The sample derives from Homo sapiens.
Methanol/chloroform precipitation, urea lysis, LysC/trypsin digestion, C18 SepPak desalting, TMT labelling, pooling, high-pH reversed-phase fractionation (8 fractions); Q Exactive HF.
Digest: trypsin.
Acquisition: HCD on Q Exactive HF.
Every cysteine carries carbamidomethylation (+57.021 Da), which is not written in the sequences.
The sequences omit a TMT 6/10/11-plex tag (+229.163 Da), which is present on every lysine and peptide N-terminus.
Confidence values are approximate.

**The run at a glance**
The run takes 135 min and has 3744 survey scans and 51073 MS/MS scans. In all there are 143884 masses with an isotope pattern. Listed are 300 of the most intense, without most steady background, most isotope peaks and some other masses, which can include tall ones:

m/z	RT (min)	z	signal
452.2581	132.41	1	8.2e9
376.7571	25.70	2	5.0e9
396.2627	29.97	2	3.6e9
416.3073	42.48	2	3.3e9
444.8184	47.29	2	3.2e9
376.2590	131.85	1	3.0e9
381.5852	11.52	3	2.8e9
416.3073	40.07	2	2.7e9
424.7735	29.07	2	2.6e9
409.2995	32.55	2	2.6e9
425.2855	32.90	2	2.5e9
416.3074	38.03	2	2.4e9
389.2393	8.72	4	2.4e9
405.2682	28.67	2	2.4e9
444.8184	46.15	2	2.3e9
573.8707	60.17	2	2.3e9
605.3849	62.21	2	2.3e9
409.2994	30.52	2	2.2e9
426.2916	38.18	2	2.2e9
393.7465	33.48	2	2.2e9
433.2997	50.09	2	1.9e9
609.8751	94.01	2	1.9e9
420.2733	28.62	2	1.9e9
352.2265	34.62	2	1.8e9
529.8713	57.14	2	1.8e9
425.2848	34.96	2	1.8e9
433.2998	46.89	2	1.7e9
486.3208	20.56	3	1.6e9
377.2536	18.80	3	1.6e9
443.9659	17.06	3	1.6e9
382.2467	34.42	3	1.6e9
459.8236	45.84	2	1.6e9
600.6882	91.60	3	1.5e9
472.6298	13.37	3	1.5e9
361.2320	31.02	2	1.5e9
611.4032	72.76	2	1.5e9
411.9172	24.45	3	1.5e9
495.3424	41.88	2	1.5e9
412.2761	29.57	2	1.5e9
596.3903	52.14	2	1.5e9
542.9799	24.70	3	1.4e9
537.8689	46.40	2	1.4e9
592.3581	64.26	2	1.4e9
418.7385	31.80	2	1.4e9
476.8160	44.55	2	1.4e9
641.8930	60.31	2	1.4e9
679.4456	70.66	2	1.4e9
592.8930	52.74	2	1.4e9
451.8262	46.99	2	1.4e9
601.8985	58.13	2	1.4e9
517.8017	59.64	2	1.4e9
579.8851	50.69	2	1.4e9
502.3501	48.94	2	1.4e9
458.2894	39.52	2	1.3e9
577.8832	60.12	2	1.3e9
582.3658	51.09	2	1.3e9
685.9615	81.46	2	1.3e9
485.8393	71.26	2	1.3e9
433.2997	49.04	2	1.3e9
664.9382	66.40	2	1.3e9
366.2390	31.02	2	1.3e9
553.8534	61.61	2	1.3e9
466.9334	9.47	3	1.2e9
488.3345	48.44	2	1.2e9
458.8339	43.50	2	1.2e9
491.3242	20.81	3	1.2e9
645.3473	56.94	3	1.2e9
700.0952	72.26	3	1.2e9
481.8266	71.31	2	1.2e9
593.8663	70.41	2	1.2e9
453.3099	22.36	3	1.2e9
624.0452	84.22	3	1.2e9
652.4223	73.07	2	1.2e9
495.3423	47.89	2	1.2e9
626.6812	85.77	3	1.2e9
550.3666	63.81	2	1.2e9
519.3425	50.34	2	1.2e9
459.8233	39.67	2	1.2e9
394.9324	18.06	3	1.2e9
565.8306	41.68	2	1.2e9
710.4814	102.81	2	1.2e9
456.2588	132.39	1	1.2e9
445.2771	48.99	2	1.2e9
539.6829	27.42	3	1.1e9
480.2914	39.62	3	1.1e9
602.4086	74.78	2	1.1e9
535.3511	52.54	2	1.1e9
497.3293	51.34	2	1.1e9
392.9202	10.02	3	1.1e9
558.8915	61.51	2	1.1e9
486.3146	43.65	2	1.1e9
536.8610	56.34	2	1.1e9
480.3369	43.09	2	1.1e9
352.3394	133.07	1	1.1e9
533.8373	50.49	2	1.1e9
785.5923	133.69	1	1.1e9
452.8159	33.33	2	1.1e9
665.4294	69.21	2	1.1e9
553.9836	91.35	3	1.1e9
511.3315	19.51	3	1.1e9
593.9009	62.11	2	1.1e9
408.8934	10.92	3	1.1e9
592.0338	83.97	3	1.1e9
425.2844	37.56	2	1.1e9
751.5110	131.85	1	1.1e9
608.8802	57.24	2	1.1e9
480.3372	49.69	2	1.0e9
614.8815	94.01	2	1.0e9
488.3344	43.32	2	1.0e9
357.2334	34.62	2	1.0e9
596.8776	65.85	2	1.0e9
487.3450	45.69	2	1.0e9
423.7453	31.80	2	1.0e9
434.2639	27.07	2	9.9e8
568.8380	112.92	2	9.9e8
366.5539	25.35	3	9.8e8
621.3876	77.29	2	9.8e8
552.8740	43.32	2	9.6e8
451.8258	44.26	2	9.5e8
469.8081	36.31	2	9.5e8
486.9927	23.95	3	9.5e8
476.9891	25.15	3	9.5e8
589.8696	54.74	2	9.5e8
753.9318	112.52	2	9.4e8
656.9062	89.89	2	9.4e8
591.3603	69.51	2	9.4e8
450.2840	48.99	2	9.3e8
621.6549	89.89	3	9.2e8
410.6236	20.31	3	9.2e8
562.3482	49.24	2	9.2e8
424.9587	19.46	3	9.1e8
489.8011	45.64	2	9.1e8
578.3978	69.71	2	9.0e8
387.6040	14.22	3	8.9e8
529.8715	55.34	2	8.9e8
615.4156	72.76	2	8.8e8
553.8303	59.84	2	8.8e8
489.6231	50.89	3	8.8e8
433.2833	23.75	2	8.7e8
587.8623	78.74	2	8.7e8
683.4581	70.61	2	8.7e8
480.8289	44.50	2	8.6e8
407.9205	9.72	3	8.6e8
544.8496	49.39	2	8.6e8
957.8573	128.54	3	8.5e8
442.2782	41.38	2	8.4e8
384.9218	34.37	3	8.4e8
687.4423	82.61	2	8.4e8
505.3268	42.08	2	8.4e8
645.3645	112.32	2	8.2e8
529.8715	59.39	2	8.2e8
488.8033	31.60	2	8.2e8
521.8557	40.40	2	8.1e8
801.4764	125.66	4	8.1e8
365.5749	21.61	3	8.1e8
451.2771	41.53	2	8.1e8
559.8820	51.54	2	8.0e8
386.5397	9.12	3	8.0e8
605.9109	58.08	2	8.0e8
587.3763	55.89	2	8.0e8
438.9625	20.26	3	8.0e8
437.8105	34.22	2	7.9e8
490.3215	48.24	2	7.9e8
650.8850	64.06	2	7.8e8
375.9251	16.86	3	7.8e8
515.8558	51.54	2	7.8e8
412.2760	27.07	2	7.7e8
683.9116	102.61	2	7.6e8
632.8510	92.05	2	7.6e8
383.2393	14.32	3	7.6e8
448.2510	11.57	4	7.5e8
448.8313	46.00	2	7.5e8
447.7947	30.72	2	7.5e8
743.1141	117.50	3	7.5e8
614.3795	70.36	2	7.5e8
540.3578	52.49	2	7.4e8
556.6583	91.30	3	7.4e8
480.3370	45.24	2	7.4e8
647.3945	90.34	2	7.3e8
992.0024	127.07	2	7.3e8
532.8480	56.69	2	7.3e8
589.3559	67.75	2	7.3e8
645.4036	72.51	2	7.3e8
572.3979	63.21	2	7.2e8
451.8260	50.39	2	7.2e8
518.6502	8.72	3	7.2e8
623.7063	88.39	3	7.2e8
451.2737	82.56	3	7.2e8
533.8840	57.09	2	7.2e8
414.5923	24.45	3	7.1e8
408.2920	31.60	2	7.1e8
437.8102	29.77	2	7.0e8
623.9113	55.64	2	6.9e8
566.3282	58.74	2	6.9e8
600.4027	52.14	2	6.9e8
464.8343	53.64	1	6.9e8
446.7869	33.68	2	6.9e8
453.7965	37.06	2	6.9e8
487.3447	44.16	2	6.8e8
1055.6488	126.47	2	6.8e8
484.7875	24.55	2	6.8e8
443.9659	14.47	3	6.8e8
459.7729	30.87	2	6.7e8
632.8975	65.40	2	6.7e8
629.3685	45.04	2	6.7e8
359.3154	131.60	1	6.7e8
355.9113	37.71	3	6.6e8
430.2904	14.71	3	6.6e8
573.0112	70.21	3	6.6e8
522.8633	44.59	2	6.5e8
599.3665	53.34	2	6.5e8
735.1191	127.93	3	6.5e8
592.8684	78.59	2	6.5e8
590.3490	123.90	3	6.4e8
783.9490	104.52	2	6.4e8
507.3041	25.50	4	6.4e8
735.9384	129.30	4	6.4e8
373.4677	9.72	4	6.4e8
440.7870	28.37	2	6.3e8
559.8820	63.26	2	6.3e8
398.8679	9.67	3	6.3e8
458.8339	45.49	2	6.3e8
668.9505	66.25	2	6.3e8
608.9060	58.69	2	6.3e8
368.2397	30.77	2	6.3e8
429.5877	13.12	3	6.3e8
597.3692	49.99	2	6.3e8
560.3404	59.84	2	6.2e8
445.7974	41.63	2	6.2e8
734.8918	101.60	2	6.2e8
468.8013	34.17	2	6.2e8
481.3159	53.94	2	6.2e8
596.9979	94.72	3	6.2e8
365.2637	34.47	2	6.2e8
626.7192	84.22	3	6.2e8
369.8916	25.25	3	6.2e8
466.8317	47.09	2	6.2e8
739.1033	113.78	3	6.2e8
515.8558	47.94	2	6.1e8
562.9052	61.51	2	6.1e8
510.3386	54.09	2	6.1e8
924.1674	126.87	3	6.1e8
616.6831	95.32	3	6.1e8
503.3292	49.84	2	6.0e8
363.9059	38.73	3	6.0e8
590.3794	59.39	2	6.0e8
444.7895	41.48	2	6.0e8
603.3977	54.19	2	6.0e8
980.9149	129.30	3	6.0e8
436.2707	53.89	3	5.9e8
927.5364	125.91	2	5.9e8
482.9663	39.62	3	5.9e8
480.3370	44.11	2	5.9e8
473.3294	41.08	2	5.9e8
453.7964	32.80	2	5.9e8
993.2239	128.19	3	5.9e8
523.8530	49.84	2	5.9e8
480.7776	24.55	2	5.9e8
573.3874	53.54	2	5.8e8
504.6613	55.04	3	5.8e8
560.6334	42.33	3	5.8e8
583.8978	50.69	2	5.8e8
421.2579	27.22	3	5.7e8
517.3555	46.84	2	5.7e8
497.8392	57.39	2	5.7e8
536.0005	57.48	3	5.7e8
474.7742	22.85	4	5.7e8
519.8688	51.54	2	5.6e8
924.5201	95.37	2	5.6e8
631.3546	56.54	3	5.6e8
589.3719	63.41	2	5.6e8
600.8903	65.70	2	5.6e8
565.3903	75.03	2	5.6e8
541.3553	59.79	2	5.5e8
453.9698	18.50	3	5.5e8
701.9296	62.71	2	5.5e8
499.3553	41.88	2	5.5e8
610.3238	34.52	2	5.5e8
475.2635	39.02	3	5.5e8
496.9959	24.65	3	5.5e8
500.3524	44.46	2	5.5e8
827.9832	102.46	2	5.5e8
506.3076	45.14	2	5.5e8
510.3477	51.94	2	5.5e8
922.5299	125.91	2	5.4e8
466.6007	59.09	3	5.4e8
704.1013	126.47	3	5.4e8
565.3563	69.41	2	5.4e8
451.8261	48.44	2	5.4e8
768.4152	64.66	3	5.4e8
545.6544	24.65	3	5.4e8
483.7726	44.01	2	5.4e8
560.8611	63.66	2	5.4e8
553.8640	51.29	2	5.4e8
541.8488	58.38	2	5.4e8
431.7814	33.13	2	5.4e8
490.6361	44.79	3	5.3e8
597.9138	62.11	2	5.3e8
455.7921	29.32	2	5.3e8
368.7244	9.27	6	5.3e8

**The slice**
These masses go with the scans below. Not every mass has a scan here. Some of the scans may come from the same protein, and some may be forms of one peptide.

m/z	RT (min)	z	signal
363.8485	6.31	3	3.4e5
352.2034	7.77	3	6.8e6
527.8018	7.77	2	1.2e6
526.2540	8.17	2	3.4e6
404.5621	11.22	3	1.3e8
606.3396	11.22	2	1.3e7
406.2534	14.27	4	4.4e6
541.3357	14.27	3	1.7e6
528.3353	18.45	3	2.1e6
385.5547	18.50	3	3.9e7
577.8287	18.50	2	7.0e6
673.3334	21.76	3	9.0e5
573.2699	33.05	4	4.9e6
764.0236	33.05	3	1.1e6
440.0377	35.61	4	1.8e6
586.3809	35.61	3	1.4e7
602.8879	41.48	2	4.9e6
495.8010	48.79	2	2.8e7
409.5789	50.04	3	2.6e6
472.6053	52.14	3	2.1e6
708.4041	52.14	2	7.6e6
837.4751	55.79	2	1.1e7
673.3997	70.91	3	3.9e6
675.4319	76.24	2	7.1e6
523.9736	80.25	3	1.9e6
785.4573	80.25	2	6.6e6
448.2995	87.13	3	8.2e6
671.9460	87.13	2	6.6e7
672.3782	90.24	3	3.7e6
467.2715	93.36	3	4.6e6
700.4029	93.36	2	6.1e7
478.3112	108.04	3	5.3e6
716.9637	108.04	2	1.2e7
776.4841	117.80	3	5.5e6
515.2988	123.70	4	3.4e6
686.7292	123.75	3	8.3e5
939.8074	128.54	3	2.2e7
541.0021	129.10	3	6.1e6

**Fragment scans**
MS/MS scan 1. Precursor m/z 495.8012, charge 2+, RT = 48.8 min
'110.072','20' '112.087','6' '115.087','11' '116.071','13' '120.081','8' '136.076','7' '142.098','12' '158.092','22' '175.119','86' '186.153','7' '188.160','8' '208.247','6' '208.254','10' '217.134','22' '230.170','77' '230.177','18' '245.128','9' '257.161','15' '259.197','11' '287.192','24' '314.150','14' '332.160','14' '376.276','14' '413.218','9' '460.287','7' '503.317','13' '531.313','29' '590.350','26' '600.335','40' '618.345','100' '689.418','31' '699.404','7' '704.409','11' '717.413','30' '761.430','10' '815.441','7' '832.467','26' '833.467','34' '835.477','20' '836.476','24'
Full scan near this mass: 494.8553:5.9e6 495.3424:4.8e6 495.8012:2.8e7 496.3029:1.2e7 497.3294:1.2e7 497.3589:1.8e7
Ions assigned: 175.119 y(1) +R, 460.287 y(4) +SVV, 704.409 y(6) +PF, 287.192 b(1) +G, 531.313 b(3) +PF, 618.345 b(4) +S, 717.413 b(5) +V, 158.092 y(1)-NH3, 257.161 y(2)-NH3, 600.335 b(4)-H2O, 699.404 b(5)-H2O, 259.197 a(1), 503.317 a(3), 590.350 a(4), 689.418 a(5), 217.134 PF-CO internal, 245.128 PF internal, 314.150 PFS-H2O internal, 332.160 PFS internal, 112.087 immonium R-NH3, 120.081 immonium F, 230.170 whole tag
ID: GPFSVVR (almost certain, 98%)
Source protein: Peripheral plasma membrane protein CASK (CASK, O14936)

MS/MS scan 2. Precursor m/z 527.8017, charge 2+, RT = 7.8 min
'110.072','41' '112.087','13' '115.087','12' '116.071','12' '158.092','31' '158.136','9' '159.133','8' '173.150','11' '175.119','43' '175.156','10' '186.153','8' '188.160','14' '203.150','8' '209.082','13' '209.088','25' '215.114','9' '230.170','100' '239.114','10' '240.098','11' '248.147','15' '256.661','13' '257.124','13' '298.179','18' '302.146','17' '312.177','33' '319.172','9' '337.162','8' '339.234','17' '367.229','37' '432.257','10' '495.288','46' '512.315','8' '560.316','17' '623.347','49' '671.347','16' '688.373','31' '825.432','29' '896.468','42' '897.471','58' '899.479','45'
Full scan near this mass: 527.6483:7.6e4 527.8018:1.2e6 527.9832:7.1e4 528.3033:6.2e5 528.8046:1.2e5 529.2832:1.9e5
Ions assigned: 175.119 y(1) +R, 319.172 y(3) +SG, 432.257 y(4) +I, 560.316 y(5) +Q, 688.373 y(6) +Q, 367.229 b(1) +H, 495.288 b(2) +Q, 623.347 b(3) +Q, 158.092 y(1)-NH3, 215.114 y(2)-NH3, 302.146 y(3)-NH3, 671.347 y(6)-NH3, 339.234 a(1), 257.124 QQ internal, 110.072 immonium H, 112.087 immonium R-NH3, 230.170 whole tag
ID: HQQISGR (almost certain, 99%)
Source protein: Intersectin-2 (ITSN2, Q9NZM3)

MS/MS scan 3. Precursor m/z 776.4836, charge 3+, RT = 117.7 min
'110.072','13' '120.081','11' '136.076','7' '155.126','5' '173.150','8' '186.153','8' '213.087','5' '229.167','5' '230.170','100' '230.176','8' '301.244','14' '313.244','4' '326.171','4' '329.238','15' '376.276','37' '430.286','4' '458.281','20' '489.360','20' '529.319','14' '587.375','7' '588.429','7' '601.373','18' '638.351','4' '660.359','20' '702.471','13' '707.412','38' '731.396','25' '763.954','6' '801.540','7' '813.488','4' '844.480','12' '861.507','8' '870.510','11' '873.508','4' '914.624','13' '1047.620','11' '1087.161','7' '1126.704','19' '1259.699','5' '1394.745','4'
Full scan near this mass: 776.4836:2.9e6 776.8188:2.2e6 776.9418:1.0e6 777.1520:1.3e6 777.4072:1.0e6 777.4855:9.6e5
Ions assigned: 376.276 y(1) +K, 489.360 y(2) +I, 588.429 y(3) +V, 702.471 y(4) +N, 801.540 y(5) +V, 914.624 y(6) +L, 1126.704 y(8) +PD, 329.238 b(1) +V, 458.281 b(2) +E, 529.319 b(3) +A, 660.359 b(4) +M, 731.396 b(5) +A, 844.480 b(6) +L, 601.373 b(7)(2+) +K, 707.412 b(9)(2+) +PD, 763.954 b(10)(2+) +L, 813.488 b(11)(2+) +V, 870.510 b(12)(2+) +N, 861.507 b(12)-H2O(2+), 301.244 a(1), 430.286 a(2), 213.087 PD internal, 326.171 PDL internal, 638.351 PDLVNV internal, 230.170 whole tag
ID: VEAMALKPDLVNVIK (almost certain, 99%)
Source protein: DNA polymerase alpha catalytic subunit (POLA1, P09884)

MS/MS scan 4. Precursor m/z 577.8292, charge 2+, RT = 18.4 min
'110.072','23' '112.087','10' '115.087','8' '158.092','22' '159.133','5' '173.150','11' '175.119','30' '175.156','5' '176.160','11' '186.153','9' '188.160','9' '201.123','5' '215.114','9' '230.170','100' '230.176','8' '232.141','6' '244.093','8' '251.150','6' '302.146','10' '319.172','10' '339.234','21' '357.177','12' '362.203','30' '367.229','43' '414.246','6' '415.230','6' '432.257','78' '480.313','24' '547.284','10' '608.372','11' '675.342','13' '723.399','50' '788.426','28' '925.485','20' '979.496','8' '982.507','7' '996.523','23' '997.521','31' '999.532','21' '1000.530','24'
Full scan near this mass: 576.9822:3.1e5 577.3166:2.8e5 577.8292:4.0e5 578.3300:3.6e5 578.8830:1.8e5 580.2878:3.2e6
Ions assigned: 175.119 y(1) +R, 232.141 y(2) +G, 319.172 y(3) +S, 432.257 y(4) +L, 547.284 y(5) +D, 675.342 y(6) +Q, 788.426 y(7) +L, 367.229 b(1) +H, 480.313 b(2) +L, 608.372 b(3) +Q, 723.399 b(4) +D, 362.203 b(4)(2+), 158.092 y(1)-NH3, 215.114 y(2)-NH3, 302.146 y(3)-NH3, 414.246 y(4)-H2O, 415.230 y(4)-NH3, 339.234 a(1), 201.123 LS internal, 244.093 QD internal, 357.177 LQD internal, 110.072 immonium H, 112.087 immonium R-NH3, 230.170 whole tag
ID: HLQDLSGR (almost certain, 99%)
Source protein: Alpha-2-macroglobulin receptor-associated protein (LRPAP1, P30533)

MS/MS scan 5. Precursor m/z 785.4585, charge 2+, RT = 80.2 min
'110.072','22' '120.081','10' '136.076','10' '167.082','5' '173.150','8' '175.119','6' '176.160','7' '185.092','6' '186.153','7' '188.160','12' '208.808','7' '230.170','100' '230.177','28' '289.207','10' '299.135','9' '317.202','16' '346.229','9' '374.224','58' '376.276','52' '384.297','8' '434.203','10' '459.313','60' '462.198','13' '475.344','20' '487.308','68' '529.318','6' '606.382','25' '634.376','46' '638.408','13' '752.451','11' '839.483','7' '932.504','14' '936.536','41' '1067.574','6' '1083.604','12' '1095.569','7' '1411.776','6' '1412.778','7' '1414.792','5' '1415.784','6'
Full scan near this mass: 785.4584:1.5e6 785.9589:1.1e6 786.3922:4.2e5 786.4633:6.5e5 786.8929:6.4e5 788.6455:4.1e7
Ions assigned: 376.276 y(1) +K, 475.344 y(2) +V, 638.408 y(3) +Y, 752.451 y(4) +N, 839.483 y(5) +S, 936.536 y(6) +P, 1083.604 y(7) +F, 317.202 b(1) +S, 374.224 b(2) +G, 487.308 b(3) +I, 634.376 b(4) +F, 932.504 b(7) +PSN, 1095.569 b(8) +Y, 289.207 a(1), 346.229 a(2), 459.313 a(3), 606.382 a(4), 1067.574 a(8), 167.082 PS-H2O internal, 185.092 PS internal, 299.135 PSN internal, 462.198 PSNY internal, 120.081 immonium F, 136.076 immonium Y, 230.170 whole tag
ID: SGIFPSNYVK (almost certain, 99%)
Source protein: Intersectin-2 (ITSN2, Q9NZM3)

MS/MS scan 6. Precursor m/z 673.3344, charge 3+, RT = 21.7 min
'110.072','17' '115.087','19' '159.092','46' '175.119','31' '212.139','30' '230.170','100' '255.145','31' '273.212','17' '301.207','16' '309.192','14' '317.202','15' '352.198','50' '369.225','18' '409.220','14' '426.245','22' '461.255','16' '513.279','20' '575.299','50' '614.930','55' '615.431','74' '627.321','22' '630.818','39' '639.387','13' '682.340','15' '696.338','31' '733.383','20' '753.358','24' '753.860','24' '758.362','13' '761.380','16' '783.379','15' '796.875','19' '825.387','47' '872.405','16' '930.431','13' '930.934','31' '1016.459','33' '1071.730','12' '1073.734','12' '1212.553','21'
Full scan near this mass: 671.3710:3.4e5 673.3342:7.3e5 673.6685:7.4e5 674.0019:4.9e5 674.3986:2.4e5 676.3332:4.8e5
Ions assigned: 175.119 y(1) +R, 369.225 y(3) +PP, 426.245 y(4) +G, 513.279 y(5) +S, 627.321 y(6) +N, 758.362 y(7) +M, 872.405 y(8) +N, 1016.459 y(10) +GS, 317.202 b(1) +S, 461.255 b(3) +GS, 575.299 b(4) +N, 761.380 b(5) +W, 630.818 b(10)(2+), 696.338 b(11)(2+) +M, 753.358 b(12)(2+) +N, 796.875 b(13)(2+) +S, 825.387 b(14)(2+) +G, 255.145 y(2)-NH3, 352.198 y(3)-NH3, 409.220 y(4)-NH3, 733.383 a(5), 159.092 immonium W, 230.170 whole tag, 753.860 b(12)(2+) M+1
ID: SGSNWGR(+28.03)GSNMNSGPPR (highly likely, 85%); or another sequence or form (less likely, 15%)
Source protein: pre-mRNA 3' end processing protein WDR33 (WDR33, Q9C0J8)

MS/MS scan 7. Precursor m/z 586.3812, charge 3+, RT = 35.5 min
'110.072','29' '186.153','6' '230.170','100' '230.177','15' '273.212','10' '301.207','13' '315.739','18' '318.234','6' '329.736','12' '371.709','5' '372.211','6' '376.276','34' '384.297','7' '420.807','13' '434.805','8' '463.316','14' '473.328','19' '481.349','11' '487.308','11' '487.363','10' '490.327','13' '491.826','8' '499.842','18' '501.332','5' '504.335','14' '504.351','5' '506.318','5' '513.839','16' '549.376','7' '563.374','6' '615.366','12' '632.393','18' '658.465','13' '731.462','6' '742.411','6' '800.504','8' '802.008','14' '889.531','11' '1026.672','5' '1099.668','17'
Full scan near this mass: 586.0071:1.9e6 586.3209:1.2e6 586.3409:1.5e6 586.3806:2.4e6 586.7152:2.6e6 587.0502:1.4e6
Ions assigned: 376.276 y(1) +K, 504.335 y(2) +Q, 632.393 y(3) +Q, 731.462 y(4) +V, 889.531 y(6) +GT, 1099.668 y(8) +PL, 301.207 b(1) +A, 658.465 b(2) +K, 329.736 b(2)(2+), 434.805 b(4)(2+) +PL, 463.316 b(5)(2+) +G, 1026.672 b(6) +T, 513.839 b(6)(2+), 563.374 b(7)(2+) +V, 487.308 y(2)-NH3, 615.366 y(3)-NH3, 273.212 a(1), 230.170 whole tag
ID: AKPLGTVQQK (almost certain, 99%)
Source protein: HEAT repeat-containing protein 1 (HEATR1, Q9H583)

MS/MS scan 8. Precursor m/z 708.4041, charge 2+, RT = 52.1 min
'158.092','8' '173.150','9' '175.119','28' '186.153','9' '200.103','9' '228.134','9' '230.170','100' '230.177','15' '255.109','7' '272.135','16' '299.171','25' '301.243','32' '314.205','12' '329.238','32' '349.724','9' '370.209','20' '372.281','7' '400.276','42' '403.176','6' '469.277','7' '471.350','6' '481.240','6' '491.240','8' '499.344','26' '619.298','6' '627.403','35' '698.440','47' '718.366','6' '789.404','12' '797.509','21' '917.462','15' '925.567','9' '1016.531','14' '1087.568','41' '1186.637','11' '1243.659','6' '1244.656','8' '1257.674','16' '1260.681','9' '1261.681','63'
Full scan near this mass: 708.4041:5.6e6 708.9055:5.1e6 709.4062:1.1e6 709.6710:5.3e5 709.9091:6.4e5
Ions assigned: 175.119 y(1) +R, 491.240 y(4) +AMN, 619.298 y(5) +Q, 718.366 y(6) +V, 789.404 y(7) +A, 917.462 y(8) +Q, 1016.531 y(9) +V, 1087.568 y(10) +A, 329.238 b(1) +V, 400.276 b(2) +A, 499.344 b(3) +V, 627.403 b(4) +Q, 698.440 b(5) +A, 797.509 b(6) +V, 925.567 b(7) +Q, 158.092 y(1)-NH3, 272.135 y(2)-NH3, 403.176 y(3)-NH3, 301.243 a(1), 372.281 a(2), 471.350 a(3), 200.103 QA internal, 228.134 VQ internal, 299.171 AVQ internal, 370.209 AVQA internal, 230.170 whole tag
ID: VAVQAVQAMNR (almost certain, 99%)
Source protein: Guanylate kinase (GUK1, Q16774)

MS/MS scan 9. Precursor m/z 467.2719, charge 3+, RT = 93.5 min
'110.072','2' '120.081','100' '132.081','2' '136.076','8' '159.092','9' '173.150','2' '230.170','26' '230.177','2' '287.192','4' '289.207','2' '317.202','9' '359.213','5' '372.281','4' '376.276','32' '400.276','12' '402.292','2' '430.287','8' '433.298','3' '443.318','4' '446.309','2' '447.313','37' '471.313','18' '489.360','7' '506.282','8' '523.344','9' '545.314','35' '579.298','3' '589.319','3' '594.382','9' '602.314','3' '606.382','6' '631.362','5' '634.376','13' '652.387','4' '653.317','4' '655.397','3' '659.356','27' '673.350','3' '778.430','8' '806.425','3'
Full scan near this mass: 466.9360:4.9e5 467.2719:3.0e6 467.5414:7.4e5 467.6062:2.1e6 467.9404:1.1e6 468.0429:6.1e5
Ions assigned: 376.276 y(1) +K, 447.313 y(2) +A, 594.382 y(3) +F, 317.202 b(1) +S, 430.287 b(2) +L, 545.314 b(3) +D, 659.356 b(4) +N, 806.425 b(5) +F, 289.207 a(1), 402.292 a(2), 631.362 a(4), 778.430 a(5), 120.081 immonium F, 230.170 whole tag
ID: SLDNFFAK (almost certain, 99%)
Source protein: Protein CDV3 homolog (CDV3, Q9UKY7)

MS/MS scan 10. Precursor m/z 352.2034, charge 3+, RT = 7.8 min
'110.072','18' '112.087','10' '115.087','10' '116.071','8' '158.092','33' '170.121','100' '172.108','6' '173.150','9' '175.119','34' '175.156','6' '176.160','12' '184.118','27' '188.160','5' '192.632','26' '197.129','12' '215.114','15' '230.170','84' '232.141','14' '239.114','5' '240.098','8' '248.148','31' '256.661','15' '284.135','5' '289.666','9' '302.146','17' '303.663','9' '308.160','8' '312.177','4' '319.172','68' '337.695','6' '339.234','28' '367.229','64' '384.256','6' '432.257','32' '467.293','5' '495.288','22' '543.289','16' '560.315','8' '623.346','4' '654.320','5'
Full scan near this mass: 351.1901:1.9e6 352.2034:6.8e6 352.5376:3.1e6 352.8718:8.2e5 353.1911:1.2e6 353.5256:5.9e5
Same neutral mass as scan 2, at another charge and at about the same time. The peaks in common include that scan's b(1), b(2), b(3), y(1), y(3), y(4) and y(5).
Ions assigned: 175.119 y(1) +R, 232.141 y(2) +G, 319.172 y(3) +S, 432.257 y(4) +I, 560.315 y(5) +Q, 367.229 b(1) +H, 184.118 b(1)(2+), 495.288 b(2) +Q, 248.148 b(2)(2+), 623.346 b(3) +Q, 312.177 b(3)(2+), 158.092 y(1)-NH3, 215.114 y(2)-NH3, 302.146 y(3)-NH3, 543.289 y(5)-NH3, 303.663 b(3)-NH3(2+), 339.234 a(1), 467.293 a(2), 110.072 immonium H, 112.087 immonium R-NH3, 230.170 whole tag
ID: HQQISGR (almost certain, 99%)
Source protein: Intersectin-2 (ITSN2, Q9NZM3)

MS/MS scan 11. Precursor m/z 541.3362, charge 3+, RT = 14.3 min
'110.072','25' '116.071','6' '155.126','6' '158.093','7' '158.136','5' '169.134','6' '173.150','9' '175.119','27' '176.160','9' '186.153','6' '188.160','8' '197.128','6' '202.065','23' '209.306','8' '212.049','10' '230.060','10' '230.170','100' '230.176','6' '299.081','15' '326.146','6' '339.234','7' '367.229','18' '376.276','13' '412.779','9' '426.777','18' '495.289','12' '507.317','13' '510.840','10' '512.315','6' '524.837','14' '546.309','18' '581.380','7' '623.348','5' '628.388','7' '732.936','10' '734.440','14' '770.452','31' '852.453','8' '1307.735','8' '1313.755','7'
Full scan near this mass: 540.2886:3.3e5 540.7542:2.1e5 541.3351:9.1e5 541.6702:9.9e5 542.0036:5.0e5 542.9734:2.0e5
Ions assigned: 175.119 y(1) +R, 770.452 y(7), 628.388 y(9)(2+) +QK, 367.229 b(1) +H, 495.289 b(2) +Q, 426.777 b(3)(2+) +K, 524.837 b(5)(2+) +PV, 581.380 b(6)(2+) +L, 158.093 y(1)-NH3, 339.234 a(1), 110.072 immonium H, 230.170 whole tag
ID: HQKPVLTGQR (almost certain, 99%)
Source protein: eIF5-mimic protein 1 (BZW2, Q9Y6E2)

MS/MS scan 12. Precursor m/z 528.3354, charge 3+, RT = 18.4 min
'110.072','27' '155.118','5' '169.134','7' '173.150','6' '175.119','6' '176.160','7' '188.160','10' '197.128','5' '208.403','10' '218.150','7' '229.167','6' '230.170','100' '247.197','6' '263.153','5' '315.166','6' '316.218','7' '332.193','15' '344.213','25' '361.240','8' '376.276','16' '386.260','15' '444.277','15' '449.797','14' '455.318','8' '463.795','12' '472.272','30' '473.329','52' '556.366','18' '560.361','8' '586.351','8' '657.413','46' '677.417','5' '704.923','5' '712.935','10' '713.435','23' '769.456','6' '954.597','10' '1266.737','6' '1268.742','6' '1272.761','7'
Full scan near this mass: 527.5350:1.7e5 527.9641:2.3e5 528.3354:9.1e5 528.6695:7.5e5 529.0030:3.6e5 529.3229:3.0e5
Ions assigned: 376.276 y(1) +K, 473.329 y(2) +P, 560.361 y(3) +S, 657.413 y(4) +P, 556.366 y(6)(2+) +PK, 344.213 b(1) +N, 472.272 b(2) +Q, 463.795 b(4)(2+) +PK, 455.318 y(2)-H2O, 316.218 a(1), 444.277 a(2), 230.170 whole tag
ID: NQPKPSPK (almost certain, 99%)
Source protein: Alpha-2-macroglobulin receptor-associated protein (LRPAP1, P30533)

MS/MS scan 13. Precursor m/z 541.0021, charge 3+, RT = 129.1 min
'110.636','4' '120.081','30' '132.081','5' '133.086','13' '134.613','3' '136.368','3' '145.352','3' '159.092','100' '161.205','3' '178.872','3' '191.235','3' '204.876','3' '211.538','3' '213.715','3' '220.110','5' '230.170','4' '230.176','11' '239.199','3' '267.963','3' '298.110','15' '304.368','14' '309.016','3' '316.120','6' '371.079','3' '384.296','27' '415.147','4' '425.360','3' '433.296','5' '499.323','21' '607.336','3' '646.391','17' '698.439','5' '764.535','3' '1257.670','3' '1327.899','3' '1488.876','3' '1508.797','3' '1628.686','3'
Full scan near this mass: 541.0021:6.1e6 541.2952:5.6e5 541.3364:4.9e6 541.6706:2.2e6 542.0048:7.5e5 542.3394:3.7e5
Ions assigned: no assignments
ID: unknown

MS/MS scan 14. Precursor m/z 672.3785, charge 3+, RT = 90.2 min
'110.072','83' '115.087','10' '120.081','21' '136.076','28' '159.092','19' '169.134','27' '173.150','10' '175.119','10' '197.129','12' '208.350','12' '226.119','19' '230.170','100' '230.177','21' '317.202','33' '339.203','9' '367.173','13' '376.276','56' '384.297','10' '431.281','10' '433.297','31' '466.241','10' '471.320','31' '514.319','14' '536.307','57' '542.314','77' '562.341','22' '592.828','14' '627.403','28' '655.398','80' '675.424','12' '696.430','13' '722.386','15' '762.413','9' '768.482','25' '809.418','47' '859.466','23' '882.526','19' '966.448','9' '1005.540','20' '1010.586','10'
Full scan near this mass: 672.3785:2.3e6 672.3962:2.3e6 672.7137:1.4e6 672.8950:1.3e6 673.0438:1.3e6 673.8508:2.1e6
Ions assigned: 376.276 y(1) +K, 536.307 y(2) +C, 722.386 y(3) +W, 809.418 y(4) +S, 1005.540 y(6) +PV, 317.202 b(1) +S, 542.314 b(3) +PQ, 655.398 b(4) +L, 768.482 b(5) +L, 882.526 b(6) +N, 1010.586 b(7) +Q, 514.319 a(3), 627.403 a(4), 169.134 PV-CO internal, 197.129 PV internal, 226.119 PQ internal, 339.203 PQL internal, 159.092 immonium W, 230.170 whole tag
ID: SPQLLNQPVSWCK (almost certain, 99%)
Source protein: DNA polymerase alpha catalytic subunit (POLA1, P09884)

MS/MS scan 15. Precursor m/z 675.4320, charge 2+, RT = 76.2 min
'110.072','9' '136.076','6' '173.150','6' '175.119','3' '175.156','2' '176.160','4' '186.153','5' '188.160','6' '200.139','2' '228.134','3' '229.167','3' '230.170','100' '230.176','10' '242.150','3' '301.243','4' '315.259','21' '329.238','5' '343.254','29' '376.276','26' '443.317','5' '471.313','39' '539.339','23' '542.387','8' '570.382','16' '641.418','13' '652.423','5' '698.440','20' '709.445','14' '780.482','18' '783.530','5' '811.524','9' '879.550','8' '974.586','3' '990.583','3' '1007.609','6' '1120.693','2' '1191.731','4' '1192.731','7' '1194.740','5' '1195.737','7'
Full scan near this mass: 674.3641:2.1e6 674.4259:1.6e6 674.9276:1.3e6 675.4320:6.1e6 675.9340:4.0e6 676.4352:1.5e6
Ions assigned: 376.276 y(1) +K, 539.339 y(2) +Y, 652.423 y(3) +I, 709.445 y(4) +G, 780.482 y(5) +A, 879.550 y(6) +V, 1007.609 y(7) +Q, 343.254 b(1) +I, 471.313 b(2) +Q, 570.382 b(3) +V, 641.418 b(4) +A, 698.440 b(5) +G, 811.524 b(6) +I, 974.586 b(7) +Y, 990.583 y(7)-NH3, 315.259 a(1), 443.317 a(2), 542.387 a(3), 783.530 a(6), 200.139 QV-CO internal, 228.134 QV internal, 242.150 AGI internal, 136.076 immonium Y, 230.170 whole tag
ID: IQVAGIYK (almost certain, 99%)
Source protein: Breast cancer metastasis-suppressor 1 (BRMS1, Q9HCU9)

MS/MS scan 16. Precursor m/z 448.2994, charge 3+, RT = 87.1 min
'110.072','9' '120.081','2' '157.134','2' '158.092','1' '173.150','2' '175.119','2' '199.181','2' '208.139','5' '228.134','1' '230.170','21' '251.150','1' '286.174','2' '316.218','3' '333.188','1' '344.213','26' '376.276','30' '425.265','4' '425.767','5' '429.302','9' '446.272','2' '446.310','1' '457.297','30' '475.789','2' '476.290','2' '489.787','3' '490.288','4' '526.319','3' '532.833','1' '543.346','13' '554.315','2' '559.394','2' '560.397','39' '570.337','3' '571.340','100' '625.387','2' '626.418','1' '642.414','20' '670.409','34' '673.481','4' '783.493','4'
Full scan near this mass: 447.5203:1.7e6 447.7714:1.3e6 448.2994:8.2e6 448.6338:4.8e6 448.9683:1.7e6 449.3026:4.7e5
Ions assigned: 376.276 y(1) +K, 560.397 y(3) +LA, 673.481 y(4) +I, 344.213 b(1) +N, 457.297 b(2) +L, 571.340 b(3) +N, 670.409 b(4) +V, 783.493 b(5) +I, 554.315 b(3)-NH3, 316.218 a(1), 429.302 a(2), 543.346 a(3), 642.414 a(4), 228.134 LN internal, 230.170 whole tag
ID: NLNVILAK (almost certain, 99%)
Source protein: Alpha-2-macroglobulin receptor-associated protein (LRPAP1, P30533)

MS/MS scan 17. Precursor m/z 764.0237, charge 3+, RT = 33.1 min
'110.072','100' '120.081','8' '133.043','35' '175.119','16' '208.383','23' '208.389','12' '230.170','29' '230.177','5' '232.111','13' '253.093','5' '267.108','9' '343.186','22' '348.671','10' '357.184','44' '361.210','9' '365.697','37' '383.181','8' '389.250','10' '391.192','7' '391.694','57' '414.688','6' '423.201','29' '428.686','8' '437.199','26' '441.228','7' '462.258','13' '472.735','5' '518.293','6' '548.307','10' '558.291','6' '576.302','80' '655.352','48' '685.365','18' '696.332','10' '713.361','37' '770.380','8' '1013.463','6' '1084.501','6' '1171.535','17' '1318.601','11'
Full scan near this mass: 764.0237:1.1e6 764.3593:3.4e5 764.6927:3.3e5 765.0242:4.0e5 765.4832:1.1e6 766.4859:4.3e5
Ions assigned: 175.119 y(1) +R, 389.250 y(3) +TI, 518.293 y(4) +E, 655.352 y(5) +H, 770.380 y(6) +D, 1013.463 y(8) +NE, 1084.501 y(9) +A, 1171.535 y(10) +S, 1318.601 y(11) +F, 361.210 b(1) +M, 462.258 b(2) +T, 576.302 b(3) +N, 713.361 b(4) +H, 357.184 b(4)(2+), 437.199 b(5)(2+) +C, 558.291 b(3)-H2O, 348.671 b(4)-NH3(2+), 428.686 b(5)-NH3(2+), 548.307 a(3), 685.365 a(4), 253.093 DH internal, 267.108 HE internal, 110.072 immonium H, 120.081 immonium F, 133.043 immonium C(cam), 230.170 whole tag
ID: MTNHCVFSANEDHETIR (almost certain, 99%)
Source protein: eIF5-mimic protein 1 (BZW2, Q9Y6E2)

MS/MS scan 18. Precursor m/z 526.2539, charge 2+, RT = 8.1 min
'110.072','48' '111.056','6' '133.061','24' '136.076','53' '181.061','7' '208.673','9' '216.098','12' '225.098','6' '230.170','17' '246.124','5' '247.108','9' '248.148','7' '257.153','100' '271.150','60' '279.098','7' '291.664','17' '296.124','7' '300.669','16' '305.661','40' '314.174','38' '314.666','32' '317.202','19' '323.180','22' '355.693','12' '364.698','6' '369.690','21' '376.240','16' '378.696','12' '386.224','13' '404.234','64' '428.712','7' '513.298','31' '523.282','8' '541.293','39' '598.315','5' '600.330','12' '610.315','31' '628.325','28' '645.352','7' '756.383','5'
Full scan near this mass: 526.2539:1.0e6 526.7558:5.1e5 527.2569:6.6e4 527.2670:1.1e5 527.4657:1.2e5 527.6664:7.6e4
Ions assigned: 133.061 y(1) +N, 296.124 y(2) +Y, 317.202 b(1) +S, 404.234 b(2) +S, 541.293 b(3) +H, 628.325 b(4) +S, 314.666 b(4)(2+), 756.383 b(5) +Q, 378.696 b(5)(2+), 279.098 y(2)-NH3, 386.224 b(2)-H2O, 523.282 b(3)-H2O, 610.315 b(4)-H2O, 305.661 b(4)-H2O(2+), 369.690 b(5)-H2O(2+), 376.240 a(2), 513.298 a(3), 600.330 a(4), 216.098 SQ internal, 225.098 SH internal, 110.072 immonium H, 136.076 immonium Y, 230.170 whole tag
ID: SSHSQYN (almost certain, 99%)
Source protein: Protein CDV3 homolog (CDV3, Q9UKY7)

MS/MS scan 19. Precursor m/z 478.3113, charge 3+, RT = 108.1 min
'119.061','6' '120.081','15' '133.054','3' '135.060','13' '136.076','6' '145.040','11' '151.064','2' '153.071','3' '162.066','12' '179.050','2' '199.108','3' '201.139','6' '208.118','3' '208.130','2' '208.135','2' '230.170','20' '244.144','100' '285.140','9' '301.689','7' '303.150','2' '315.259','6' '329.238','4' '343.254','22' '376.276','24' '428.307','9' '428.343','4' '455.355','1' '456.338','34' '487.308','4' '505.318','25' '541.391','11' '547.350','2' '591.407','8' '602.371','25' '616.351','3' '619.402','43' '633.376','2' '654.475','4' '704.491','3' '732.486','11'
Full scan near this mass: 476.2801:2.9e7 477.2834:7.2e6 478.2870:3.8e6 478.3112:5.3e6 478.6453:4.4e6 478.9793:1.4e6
Ions assigned: 376.276 y(1) +K, 505.318 y(2) +E, 602.371 y(3) +P, 301.689 y(3)(2+), 343.254 b(1) +L, 456.338 b(2) +I, 619.402 b(3) +Y, 732.486 b(4) +L, 487.308 y(2)-H2O, 315.259 a(1), 428.343 a(2), 591.407 a(3), 704.491 a(4), 136.076 immonium Y, 230.170 whole tag
ID: LIYLVPEK (almost certain, 99%)
Source protein: Intersectin-2 (ITSN2, Q9NZM3)

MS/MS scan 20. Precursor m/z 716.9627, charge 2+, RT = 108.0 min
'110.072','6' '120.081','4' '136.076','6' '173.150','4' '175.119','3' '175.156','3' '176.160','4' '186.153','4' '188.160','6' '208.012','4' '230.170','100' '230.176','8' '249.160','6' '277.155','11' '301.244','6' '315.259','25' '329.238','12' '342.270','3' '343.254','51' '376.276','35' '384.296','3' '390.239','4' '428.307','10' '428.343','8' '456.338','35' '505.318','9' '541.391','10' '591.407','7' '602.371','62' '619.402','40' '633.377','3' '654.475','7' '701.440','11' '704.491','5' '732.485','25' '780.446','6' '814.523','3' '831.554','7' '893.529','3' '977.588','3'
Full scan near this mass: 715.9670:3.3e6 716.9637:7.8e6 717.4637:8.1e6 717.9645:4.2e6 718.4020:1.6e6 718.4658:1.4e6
Same neutral mass as scan 19, at another charge and at about the same time. Shared peaks include that scan's b(1), b(2), b(3), b(4), y(1), y(2) and y(3).
Ions assigned: 376.276 y(1) +K, 505.318 y(2) +E, 602.371 y(3) +P, 701.440 y(4) +V, 814.523 y(5) +L, 977.588 y(6) +Y, 343.254 b(1) +L, 456.338 b(2) +I, 619.402 b(3) +Y, 732.485 b(4) +L, 831.554 b(5) +V, 315.259 a(1), 428.343 a(2), 591.407 a(3), 704.491 a(4), 249.160 IY-CO internal, 277.155 IY internal, 390.239 IYL internal, 136.076 immonium Y, 230.170 whole tag
ID: LIYLVPEK (almost certain, 99%)
Source protein: Intersectin-2 (ITSN2, Q9NZM3)

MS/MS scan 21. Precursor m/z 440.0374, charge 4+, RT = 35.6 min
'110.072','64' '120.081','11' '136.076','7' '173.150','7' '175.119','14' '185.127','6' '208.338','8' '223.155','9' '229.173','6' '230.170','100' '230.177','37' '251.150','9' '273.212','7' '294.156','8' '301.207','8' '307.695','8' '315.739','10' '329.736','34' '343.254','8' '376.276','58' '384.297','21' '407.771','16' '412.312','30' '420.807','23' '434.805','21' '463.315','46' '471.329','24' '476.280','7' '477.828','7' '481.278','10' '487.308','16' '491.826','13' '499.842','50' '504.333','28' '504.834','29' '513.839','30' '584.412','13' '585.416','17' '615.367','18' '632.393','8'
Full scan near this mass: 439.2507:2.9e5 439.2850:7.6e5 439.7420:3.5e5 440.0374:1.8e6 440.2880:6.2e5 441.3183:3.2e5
The same neutral mass as scan 7, in a different charge state and at about the same time. The peaks in common include that scan's b(1), b(2)(2+), b(4)(2+), b(5)(2+), b(6)(2+), y(1), y(2) and y(3).
Ions assigned: 376.276 y(1) +K, 504.333 y(2) +Q, 632.393 y(3) +Q, 301.207 b(1) +A, 329.736 b(2)(2+) +K, 434.805 b(4)(2+) +PL, 463.315 b(5)(2+) +G, 513.839 b(6)(2+) +T, 487.308 y(2)-NH3, 615.367 y(3)-NH3, 504.834 b(6)-H2O(2+), 273.212 a(1), 230.170 whole tag
ID: AKPLGTVQQK (almost certain, 99%)
Source protein: HEAT repeat-containing protein 1 (HEATR1, Q9H583)

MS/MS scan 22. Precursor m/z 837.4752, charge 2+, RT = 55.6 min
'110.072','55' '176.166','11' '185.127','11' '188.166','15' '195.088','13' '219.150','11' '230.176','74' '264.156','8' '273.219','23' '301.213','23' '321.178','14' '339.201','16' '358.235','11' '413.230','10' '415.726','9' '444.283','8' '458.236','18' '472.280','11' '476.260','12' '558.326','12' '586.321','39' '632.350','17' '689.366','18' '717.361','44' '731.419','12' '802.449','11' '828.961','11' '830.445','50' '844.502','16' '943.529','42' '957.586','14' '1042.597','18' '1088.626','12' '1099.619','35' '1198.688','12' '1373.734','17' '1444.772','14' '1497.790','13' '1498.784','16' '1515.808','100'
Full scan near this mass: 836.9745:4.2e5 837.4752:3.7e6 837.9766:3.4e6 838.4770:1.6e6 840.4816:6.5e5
Ions assigned: no assignments
ID: unassigned

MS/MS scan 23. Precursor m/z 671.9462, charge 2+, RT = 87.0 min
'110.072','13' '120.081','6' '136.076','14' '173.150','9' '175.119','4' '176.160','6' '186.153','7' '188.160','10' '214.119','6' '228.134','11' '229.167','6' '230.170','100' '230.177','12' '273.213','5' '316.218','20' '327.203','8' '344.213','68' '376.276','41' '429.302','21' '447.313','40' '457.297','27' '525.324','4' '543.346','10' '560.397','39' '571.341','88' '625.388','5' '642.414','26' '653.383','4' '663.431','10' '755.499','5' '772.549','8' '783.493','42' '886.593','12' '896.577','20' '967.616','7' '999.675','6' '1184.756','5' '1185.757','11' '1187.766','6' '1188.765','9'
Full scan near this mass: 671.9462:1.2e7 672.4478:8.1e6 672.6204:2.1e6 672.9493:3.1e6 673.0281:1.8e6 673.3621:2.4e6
Same neutral mass as scan 16, in a different charge state and at about the same time. Recurring here: that scan's b(1), b(2), b(3), b(5), y(1) and y(3).
Ions assigned: 376.276 y(1) +K, 447.313 y(2) +A, 560.397 y(3) +L, 772.549 y(5) +VI, 886.593 y(6) +N, 999.675 y(7) +L, 344.213 b(1) +N, 457.297 b(2) +L, 571.341 b(3) +N, 783.493 b(5) +VI, 896.577 b(6) +L, 967.616 b(7) +A, 653.383 b(4)-NH3, 316.218 a(1), 429.302 a(2), 543.346 a(3), 755.499 a(5), 663.431 prec-NH3(2+), 214.119 NV internal, 228.134 LN internal, 327.203 LNV internal, 230.170 whole tag
ID: NLNVILAK (almost certain, 99%)
Source protein: Alpha-2-macroglobulin receptor-associated protein (LRPAP1, P30533)

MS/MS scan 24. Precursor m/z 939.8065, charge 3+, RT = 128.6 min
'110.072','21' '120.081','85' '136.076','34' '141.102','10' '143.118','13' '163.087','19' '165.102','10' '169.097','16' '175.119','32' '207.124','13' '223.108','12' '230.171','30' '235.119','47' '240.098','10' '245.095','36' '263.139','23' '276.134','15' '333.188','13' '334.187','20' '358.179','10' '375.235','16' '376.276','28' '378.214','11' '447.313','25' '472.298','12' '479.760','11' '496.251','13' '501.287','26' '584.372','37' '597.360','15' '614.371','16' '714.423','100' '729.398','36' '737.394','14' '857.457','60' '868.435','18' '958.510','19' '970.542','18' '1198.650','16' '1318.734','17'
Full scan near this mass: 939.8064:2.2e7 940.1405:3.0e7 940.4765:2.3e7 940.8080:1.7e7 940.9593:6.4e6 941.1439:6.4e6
Ions assigned: 175.119 y(1) +R, 333.188 y(3) +SA, 496.251 y(4) +Y, 737.394 y(6) +QL, 868.435 y(7) +M, 501.287 b(3) +GVD, 614.371 b(4) +L, 729.398 b(5) +D, 857.457 b(6) +Q, 970.542 b(7) +L, 1198.650 b(9) +LD, 136.076 immonium Y, 230.171 whole tag
ID: GVDLDQLLDMSYEQLMQLYSAR (almost certain, 99%)
Source protein: Small ribosomal subunit protein uS19 (RPS15, P62841)

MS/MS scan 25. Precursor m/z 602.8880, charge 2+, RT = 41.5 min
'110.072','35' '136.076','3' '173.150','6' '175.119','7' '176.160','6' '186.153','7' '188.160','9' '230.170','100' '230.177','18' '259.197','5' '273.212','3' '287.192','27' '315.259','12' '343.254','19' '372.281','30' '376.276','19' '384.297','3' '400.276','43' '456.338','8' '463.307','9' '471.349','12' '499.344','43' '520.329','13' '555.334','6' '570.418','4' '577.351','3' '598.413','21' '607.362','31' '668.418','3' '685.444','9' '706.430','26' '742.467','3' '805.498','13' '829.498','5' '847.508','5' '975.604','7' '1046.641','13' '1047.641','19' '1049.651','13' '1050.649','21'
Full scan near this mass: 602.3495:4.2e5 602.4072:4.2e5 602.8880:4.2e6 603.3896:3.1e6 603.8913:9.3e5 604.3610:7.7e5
Ions assigned: 376.276 y(1) +K, 463.307 y(2) +S, 520.329 y(3) +G, 607.362 y(4) +S, 706.430 y(5) +V, 805.498 y(6) +V, 287.192 b(1) +G, 400.276 b(2) +L, 499.344 b(3) +V, 598.413 b(4) +V, 685.444 b(5) +S, 742.467 b(6) +G, 829.498 b(7) +S, 259.197 a(1), 372.281 a(2), 471.349 a(3), 570.418 a(4), 230.170 whole tag
ID: GLVVSGSK (almost certain, 99%)
Source protein: pre-mRNA 3' end processing protein WDR33 (WDR33, Q9C0J8)

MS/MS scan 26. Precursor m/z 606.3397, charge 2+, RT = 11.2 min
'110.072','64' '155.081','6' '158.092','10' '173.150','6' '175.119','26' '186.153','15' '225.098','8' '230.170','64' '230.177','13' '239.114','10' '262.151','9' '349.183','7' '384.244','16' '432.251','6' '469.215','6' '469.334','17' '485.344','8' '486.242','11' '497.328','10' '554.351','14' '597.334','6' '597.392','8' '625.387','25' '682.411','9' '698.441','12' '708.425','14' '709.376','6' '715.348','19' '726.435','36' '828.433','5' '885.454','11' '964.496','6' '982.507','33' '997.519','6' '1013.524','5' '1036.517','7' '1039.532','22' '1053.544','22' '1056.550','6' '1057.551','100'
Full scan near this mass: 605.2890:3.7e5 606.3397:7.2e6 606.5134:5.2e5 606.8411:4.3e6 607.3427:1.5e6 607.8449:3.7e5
Ions assigned: 175.119 y(1) +R, 262.151 y(2) +S, 349.183 y(3) +S, 486.242 y(4) +H, 715.348 y(7) +GAT, 828.433 y(8) +I, 885.454 y(9) +G, 384.244 b(2) +PG, 497.328 b(3) +I, 554.351 b(4) +G, 625.387 b(5) +A, 726.435 b(6) +T, 432.251 b(7)(2+) +H, 158.092 y(1)-NH3, 469.215 y(4)-NH3, 708.425 b(6)-H2O, 469.334 a(3), 597.392 a(5), 698.441 a(6), 597.334 prec-H2O(2+), 225.098 HS internal, 239.114 TH internal, 110.072 immonium H, 230.170 whole tag
ID: PGIGATHSSR (almost certain, 99%)
Source protein: Small ribosomal subunit protein uS19 (RPS15, P62841)

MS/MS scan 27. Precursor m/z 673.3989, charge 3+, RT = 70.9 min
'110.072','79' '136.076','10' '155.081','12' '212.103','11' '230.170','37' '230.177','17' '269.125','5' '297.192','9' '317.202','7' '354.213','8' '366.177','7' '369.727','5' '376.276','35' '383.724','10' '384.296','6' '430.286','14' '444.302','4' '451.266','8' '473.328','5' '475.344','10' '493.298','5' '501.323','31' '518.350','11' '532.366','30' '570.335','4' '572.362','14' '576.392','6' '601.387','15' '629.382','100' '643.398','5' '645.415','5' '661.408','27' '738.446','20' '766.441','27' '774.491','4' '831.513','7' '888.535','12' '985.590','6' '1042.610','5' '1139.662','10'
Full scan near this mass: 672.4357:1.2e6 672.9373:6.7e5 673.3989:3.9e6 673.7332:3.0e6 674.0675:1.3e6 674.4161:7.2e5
Ions assigned: 376.276 y(1) +K, 475.344 y(2) +V, 532.366 y(3) +G, 661.408 y(4) +E, 774.491 y(5) +I, 831.513 y(6) +G, 888.535 y(7) +G, 985.590 y(8) +P, 493.298 y(8)(2+), 1042.610 y(9) +G, 1139.662 y(10) +P, 570.335 y(10)(2+), 317.202 b(1) +S, 430.286 b(2) +L, 501.323 b(3) +A, 629.382 b(4) +Q, 766.441 b(5) +H, 383.724 b(5)(2+), 643.398 y(4)-H2O, 473.328 a(3), 601.387 a(4), 738.446 a(5), 155.081 PG internal, 212.103 GPG internal, 269.125 GPGG internal, 366.177 PGPGG internal, 110.072 immonium H, 230.170 whole tag
ID: SLAQHIPGPGGIEGVK (almost certain, 99%)
Source protein: Syntaxin-binding protein 5 (STXBP5, Q5T5C0)

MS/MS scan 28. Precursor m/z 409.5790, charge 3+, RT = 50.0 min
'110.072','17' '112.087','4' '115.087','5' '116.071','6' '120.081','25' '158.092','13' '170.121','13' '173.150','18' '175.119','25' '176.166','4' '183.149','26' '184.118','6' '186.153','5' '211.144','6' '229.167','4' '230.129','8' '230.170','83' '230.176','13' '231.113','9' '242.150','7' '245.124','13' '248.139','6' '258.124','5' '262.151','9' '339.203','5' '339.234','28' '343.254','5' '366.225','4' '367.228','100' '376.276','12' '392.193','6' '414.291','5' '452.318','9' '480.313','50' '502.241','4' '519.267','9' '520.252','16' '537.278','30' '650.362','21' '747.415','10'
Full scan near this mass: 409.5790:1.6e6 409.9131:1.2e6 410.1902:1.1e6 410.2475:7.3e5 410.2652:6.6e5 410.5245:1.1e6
Ions assigned: 175.119 y(1) +R, 262.151 y(2) +S, 537.278 y(4) +QF, 650.362 y(5) +L, 747.415 y(6) +P, 367.228 b(1) +H, 184.118 b(1)(2+), 480.313 b(2) +L, 158.092 y(1)-NH3, 245.124 y(2)-NH3, 392.193 y(3)-NH3, 519.267 y(4)-H2O, 520.252 y(4)-NH3, 339.234 a(1), 452.318 a(2), 183.149 LP-CO internal, 211.144 LP internal, 242.150 LQ internal, 339.203 PLQ internal, 110.072 immonium H, 112.087 immonium R-NH3, 120.081 immonium F, 230.170 whole tag
ID: HLPLQFSR (almost certain, 99%)
Source protein: DNA polymerase alpha catalytic subunit (POLA1, P09884)

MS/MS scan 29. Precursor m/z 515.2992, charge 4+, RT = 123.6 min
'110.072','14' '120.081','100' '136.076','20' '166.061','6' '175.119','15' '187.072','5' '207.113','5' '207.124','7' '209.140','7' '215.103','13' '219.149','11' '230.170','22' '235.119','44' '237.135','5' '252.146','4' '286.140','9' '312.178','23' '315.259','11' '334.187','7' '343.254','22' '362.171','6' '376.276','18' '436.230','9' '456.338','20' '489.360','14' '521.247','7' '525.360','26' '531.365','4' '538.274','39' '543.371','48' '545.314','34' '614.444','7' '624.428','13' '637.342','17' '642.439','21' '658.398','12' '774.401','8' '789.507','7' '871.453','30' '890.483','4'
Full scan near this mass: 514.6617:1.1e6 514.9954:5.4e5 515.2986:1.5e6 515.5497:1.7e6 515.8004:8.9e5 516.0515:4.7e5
Ions assigned: 175.119 y(1) +R, 312.178 y(2) +H, 538.274 y(4) +PE, 637.342 y(5) +V, 774.401 y(6) +H, 871.453 y(7) +P, 436.230 y(7)(2+), 343.254 b(1) +I, 456.338 b(2) +I, 543.371 b(3) +S, 642.439 b(4) +V, 789.507 b(5) +F, 521.247 y(4)-NH3, 525.360 b(3)-H2O, 624.428 b(4)-H2O, 315.259 a(1), 614.444 a(4), 187.072 DA internal, 207.124 PH-CO internal, 209.140 HV-CO internal, 215.103 VD internal, 235.119 PH internal, 237.135 HV internal, 286.140 VDA internal, 334.187 PHV internal, 362.171 FVD internal, 110.072 immonium H, 120.081 immonium F, 230.170 whole tag
ID: IISVFVDALPHVPEHR (almost certain, 99%)
Source protein: HEAT repeat-containing protein 1 (HEATR1, Q9H583)

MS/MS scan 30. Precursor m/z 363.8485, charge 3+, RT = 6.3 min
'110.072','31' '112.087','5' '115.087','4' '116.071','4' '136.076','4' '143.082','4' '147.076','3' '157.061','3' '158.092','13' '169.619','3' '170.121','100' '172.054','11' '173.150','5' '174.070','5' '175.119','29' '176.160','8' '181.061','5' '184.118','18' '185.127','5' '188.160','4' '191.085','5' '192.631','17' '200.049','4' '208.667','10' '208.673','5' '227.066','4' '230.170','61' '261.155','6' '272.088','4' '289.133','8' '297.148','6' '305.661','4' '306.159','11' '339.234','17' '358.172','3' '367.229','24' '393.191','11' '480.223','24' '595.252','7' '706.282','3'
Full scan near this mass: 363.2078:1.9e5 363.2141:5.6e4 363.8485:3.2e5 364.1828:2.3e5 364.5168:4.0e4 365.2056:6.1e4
Ions assigned: 175.119 y(1) +R, 306.159 y(2) +M, 393.191 y(3) +S, 480.223 y(4) +S, 595.252 y(5) +D, 367.229 b(1) +H, 184.118 b(1)(2+), 305.661 b(3)(2+) +QD, 158.092 y(1)-NH3, 289.133 y(2)-NH3, 706.282 y(6)-NH3, 297.148 b(3)-NH3(2+), 339.234 a(1), 358.172 prec-NH3(3+), 110.072 immonium H, 112.087 immonium R-NH3, 230.170 whole tag
ID: HQDSSMR (almost certain, 99%)
Source protein: Golgin subfamily A member 1 (GOLGA1, Q92805)

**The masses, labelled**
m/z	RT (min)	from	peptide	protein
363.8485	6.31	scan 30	HQDSSMR	GOLGA1
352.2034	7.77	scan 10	HQQISGR	ITSN2
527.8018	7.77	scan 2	HQQISGR	ITSN2
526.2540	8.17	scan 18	SSHSQYN	CDV3
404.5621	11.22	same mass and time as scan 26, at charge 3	PGIGATHSSR	RPS15
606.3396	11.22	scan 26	PGIGATHSSR	RPS15
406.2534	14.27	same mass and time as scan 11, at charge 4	HQKPVLTGQR	BZW2
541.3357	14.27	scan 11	HQKPVLTGQR	BZW2
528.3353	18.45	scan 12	NQPKPSPK	LRPAP1
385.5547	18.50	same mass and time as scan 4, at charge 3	HLQDLSGR	LRPAP1
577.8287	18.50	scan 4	HLQDLSGR	LRPAP1
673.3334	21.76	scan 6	SGSNWGR(+28.03)GSNMNSGPPR	WDR33
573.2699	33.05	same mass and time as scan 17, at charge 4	MTNHCVFSANEDHETIR	BZW2
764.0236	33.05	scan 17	MTNHCVFSANEDHETIR	BZW2
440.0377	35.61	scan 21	AKPLGTVQQK	HEATR1
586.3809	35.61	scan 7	AKPLGTVQQK	HEATR1
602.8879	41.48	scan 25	GLVVSGSK	WDR33
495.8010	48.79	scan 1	GPFSVVR	CASK
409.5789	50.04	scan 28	HLPLQFSR	POLA1
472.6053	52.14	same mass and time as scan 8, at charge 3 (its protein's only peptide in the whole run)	VAVQAVQAMNR	GUK1 (rests on one peptide)
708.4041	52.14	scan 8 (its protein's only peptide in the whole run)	VAVQAVQAMNR	GUK1 (rests on one peptide)
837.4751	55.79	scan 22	no label	-
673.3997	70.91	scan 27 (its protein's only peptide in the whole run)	SLAQHIPGPGGIEGVK	STXBP5 (rests on one peptide)
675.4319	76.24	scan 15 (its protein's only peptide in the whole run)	IQVAGIYK	BRMS1 (rests on one peptide)
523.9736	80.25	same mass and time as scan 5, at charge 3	SGIFPSNYVK	ITSN2
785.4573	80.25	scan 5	SGIFPSNYVK	ITSN2
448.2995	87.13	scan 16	NLNVILAK	LRPAP1
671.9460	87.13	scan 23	NLNVILAK	LRPAP1
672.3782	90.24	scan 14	SPQLLNQPVSWCK	POLA1
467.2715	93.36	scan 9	SLDNFFAK	CDV3
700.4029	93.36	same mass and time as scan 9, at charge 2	SLDNFFAK	CDV3
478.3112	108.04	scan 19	LIYLVPEK	ITSN2
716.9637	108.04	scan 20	LIYLVPEK	ITSN2
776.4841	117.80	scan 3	VEAMALKPDLVNVIK	POLA1
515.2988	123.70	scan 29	IISVFVDALPHVPEHR	HEATR1
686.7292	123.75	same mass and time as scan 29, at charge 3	IISVFVDALPHVPEHR	HEATR1
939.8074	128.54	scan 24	GVDLDQLLDMSYEQLMQLYSAR	RPS15
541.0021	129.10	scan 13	no label	-

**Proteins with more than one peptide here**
- Scans 2, 5, 10, 19 and 20: 3 peptides of Intersectin-2 (ITSN2, Q9NZM3). These scans cover residues 502-508, 551-558 and 1026-1035 of its 1697 residues.
- Scans 3, 14 and 28: 3 peptides of DNA polymerase alpha catalytic subunit (POLA1, P09884). These scans cover residues 503-530 and 1359-1366 of its 1462 residues.
- Scans 4, 12, 16 and 23: 3 peptides of Alpha-2-macroglobulin receptor-associated protein (LRPAP1, P30533). These scans cover residues 40-47, 114-121 and 341-348 of its 357 residues.
- Scans 6 and 25: 2 peptides of pre-mRNA 3' end processing protein WDR33 (WDR33, Q9C0J8). These scans cover residues 257-264 and 1309-1325 of its 1336 residues.
- Scans 7, 21 and 29: 2 peptides of HEAT repeat-containing protein 1 (HEATR1, Q9H583). These scans cover residues 1171-1180 and 1379-1394 of its 2144 residues.
- Scans 9 and 18: 2 peptides of Protein CDV3 homolog (CDV3, Q9UKY7). These scans cover residues 8-15 and 252-258 of its 258 residues.
- Scans 11 and 17: 2 peptides of eIF5-mimic protein 1 (BZW2, Q9Y6E2). These scans cover residues 4-13 and 93-109 of its 419 residues.
- Scans 24 and 26: 2 peptides of Small ribosomal subunit protein uS19 (RPS15, P62841). These scans cover residues 19-40 and 131-140 of its 145 residues.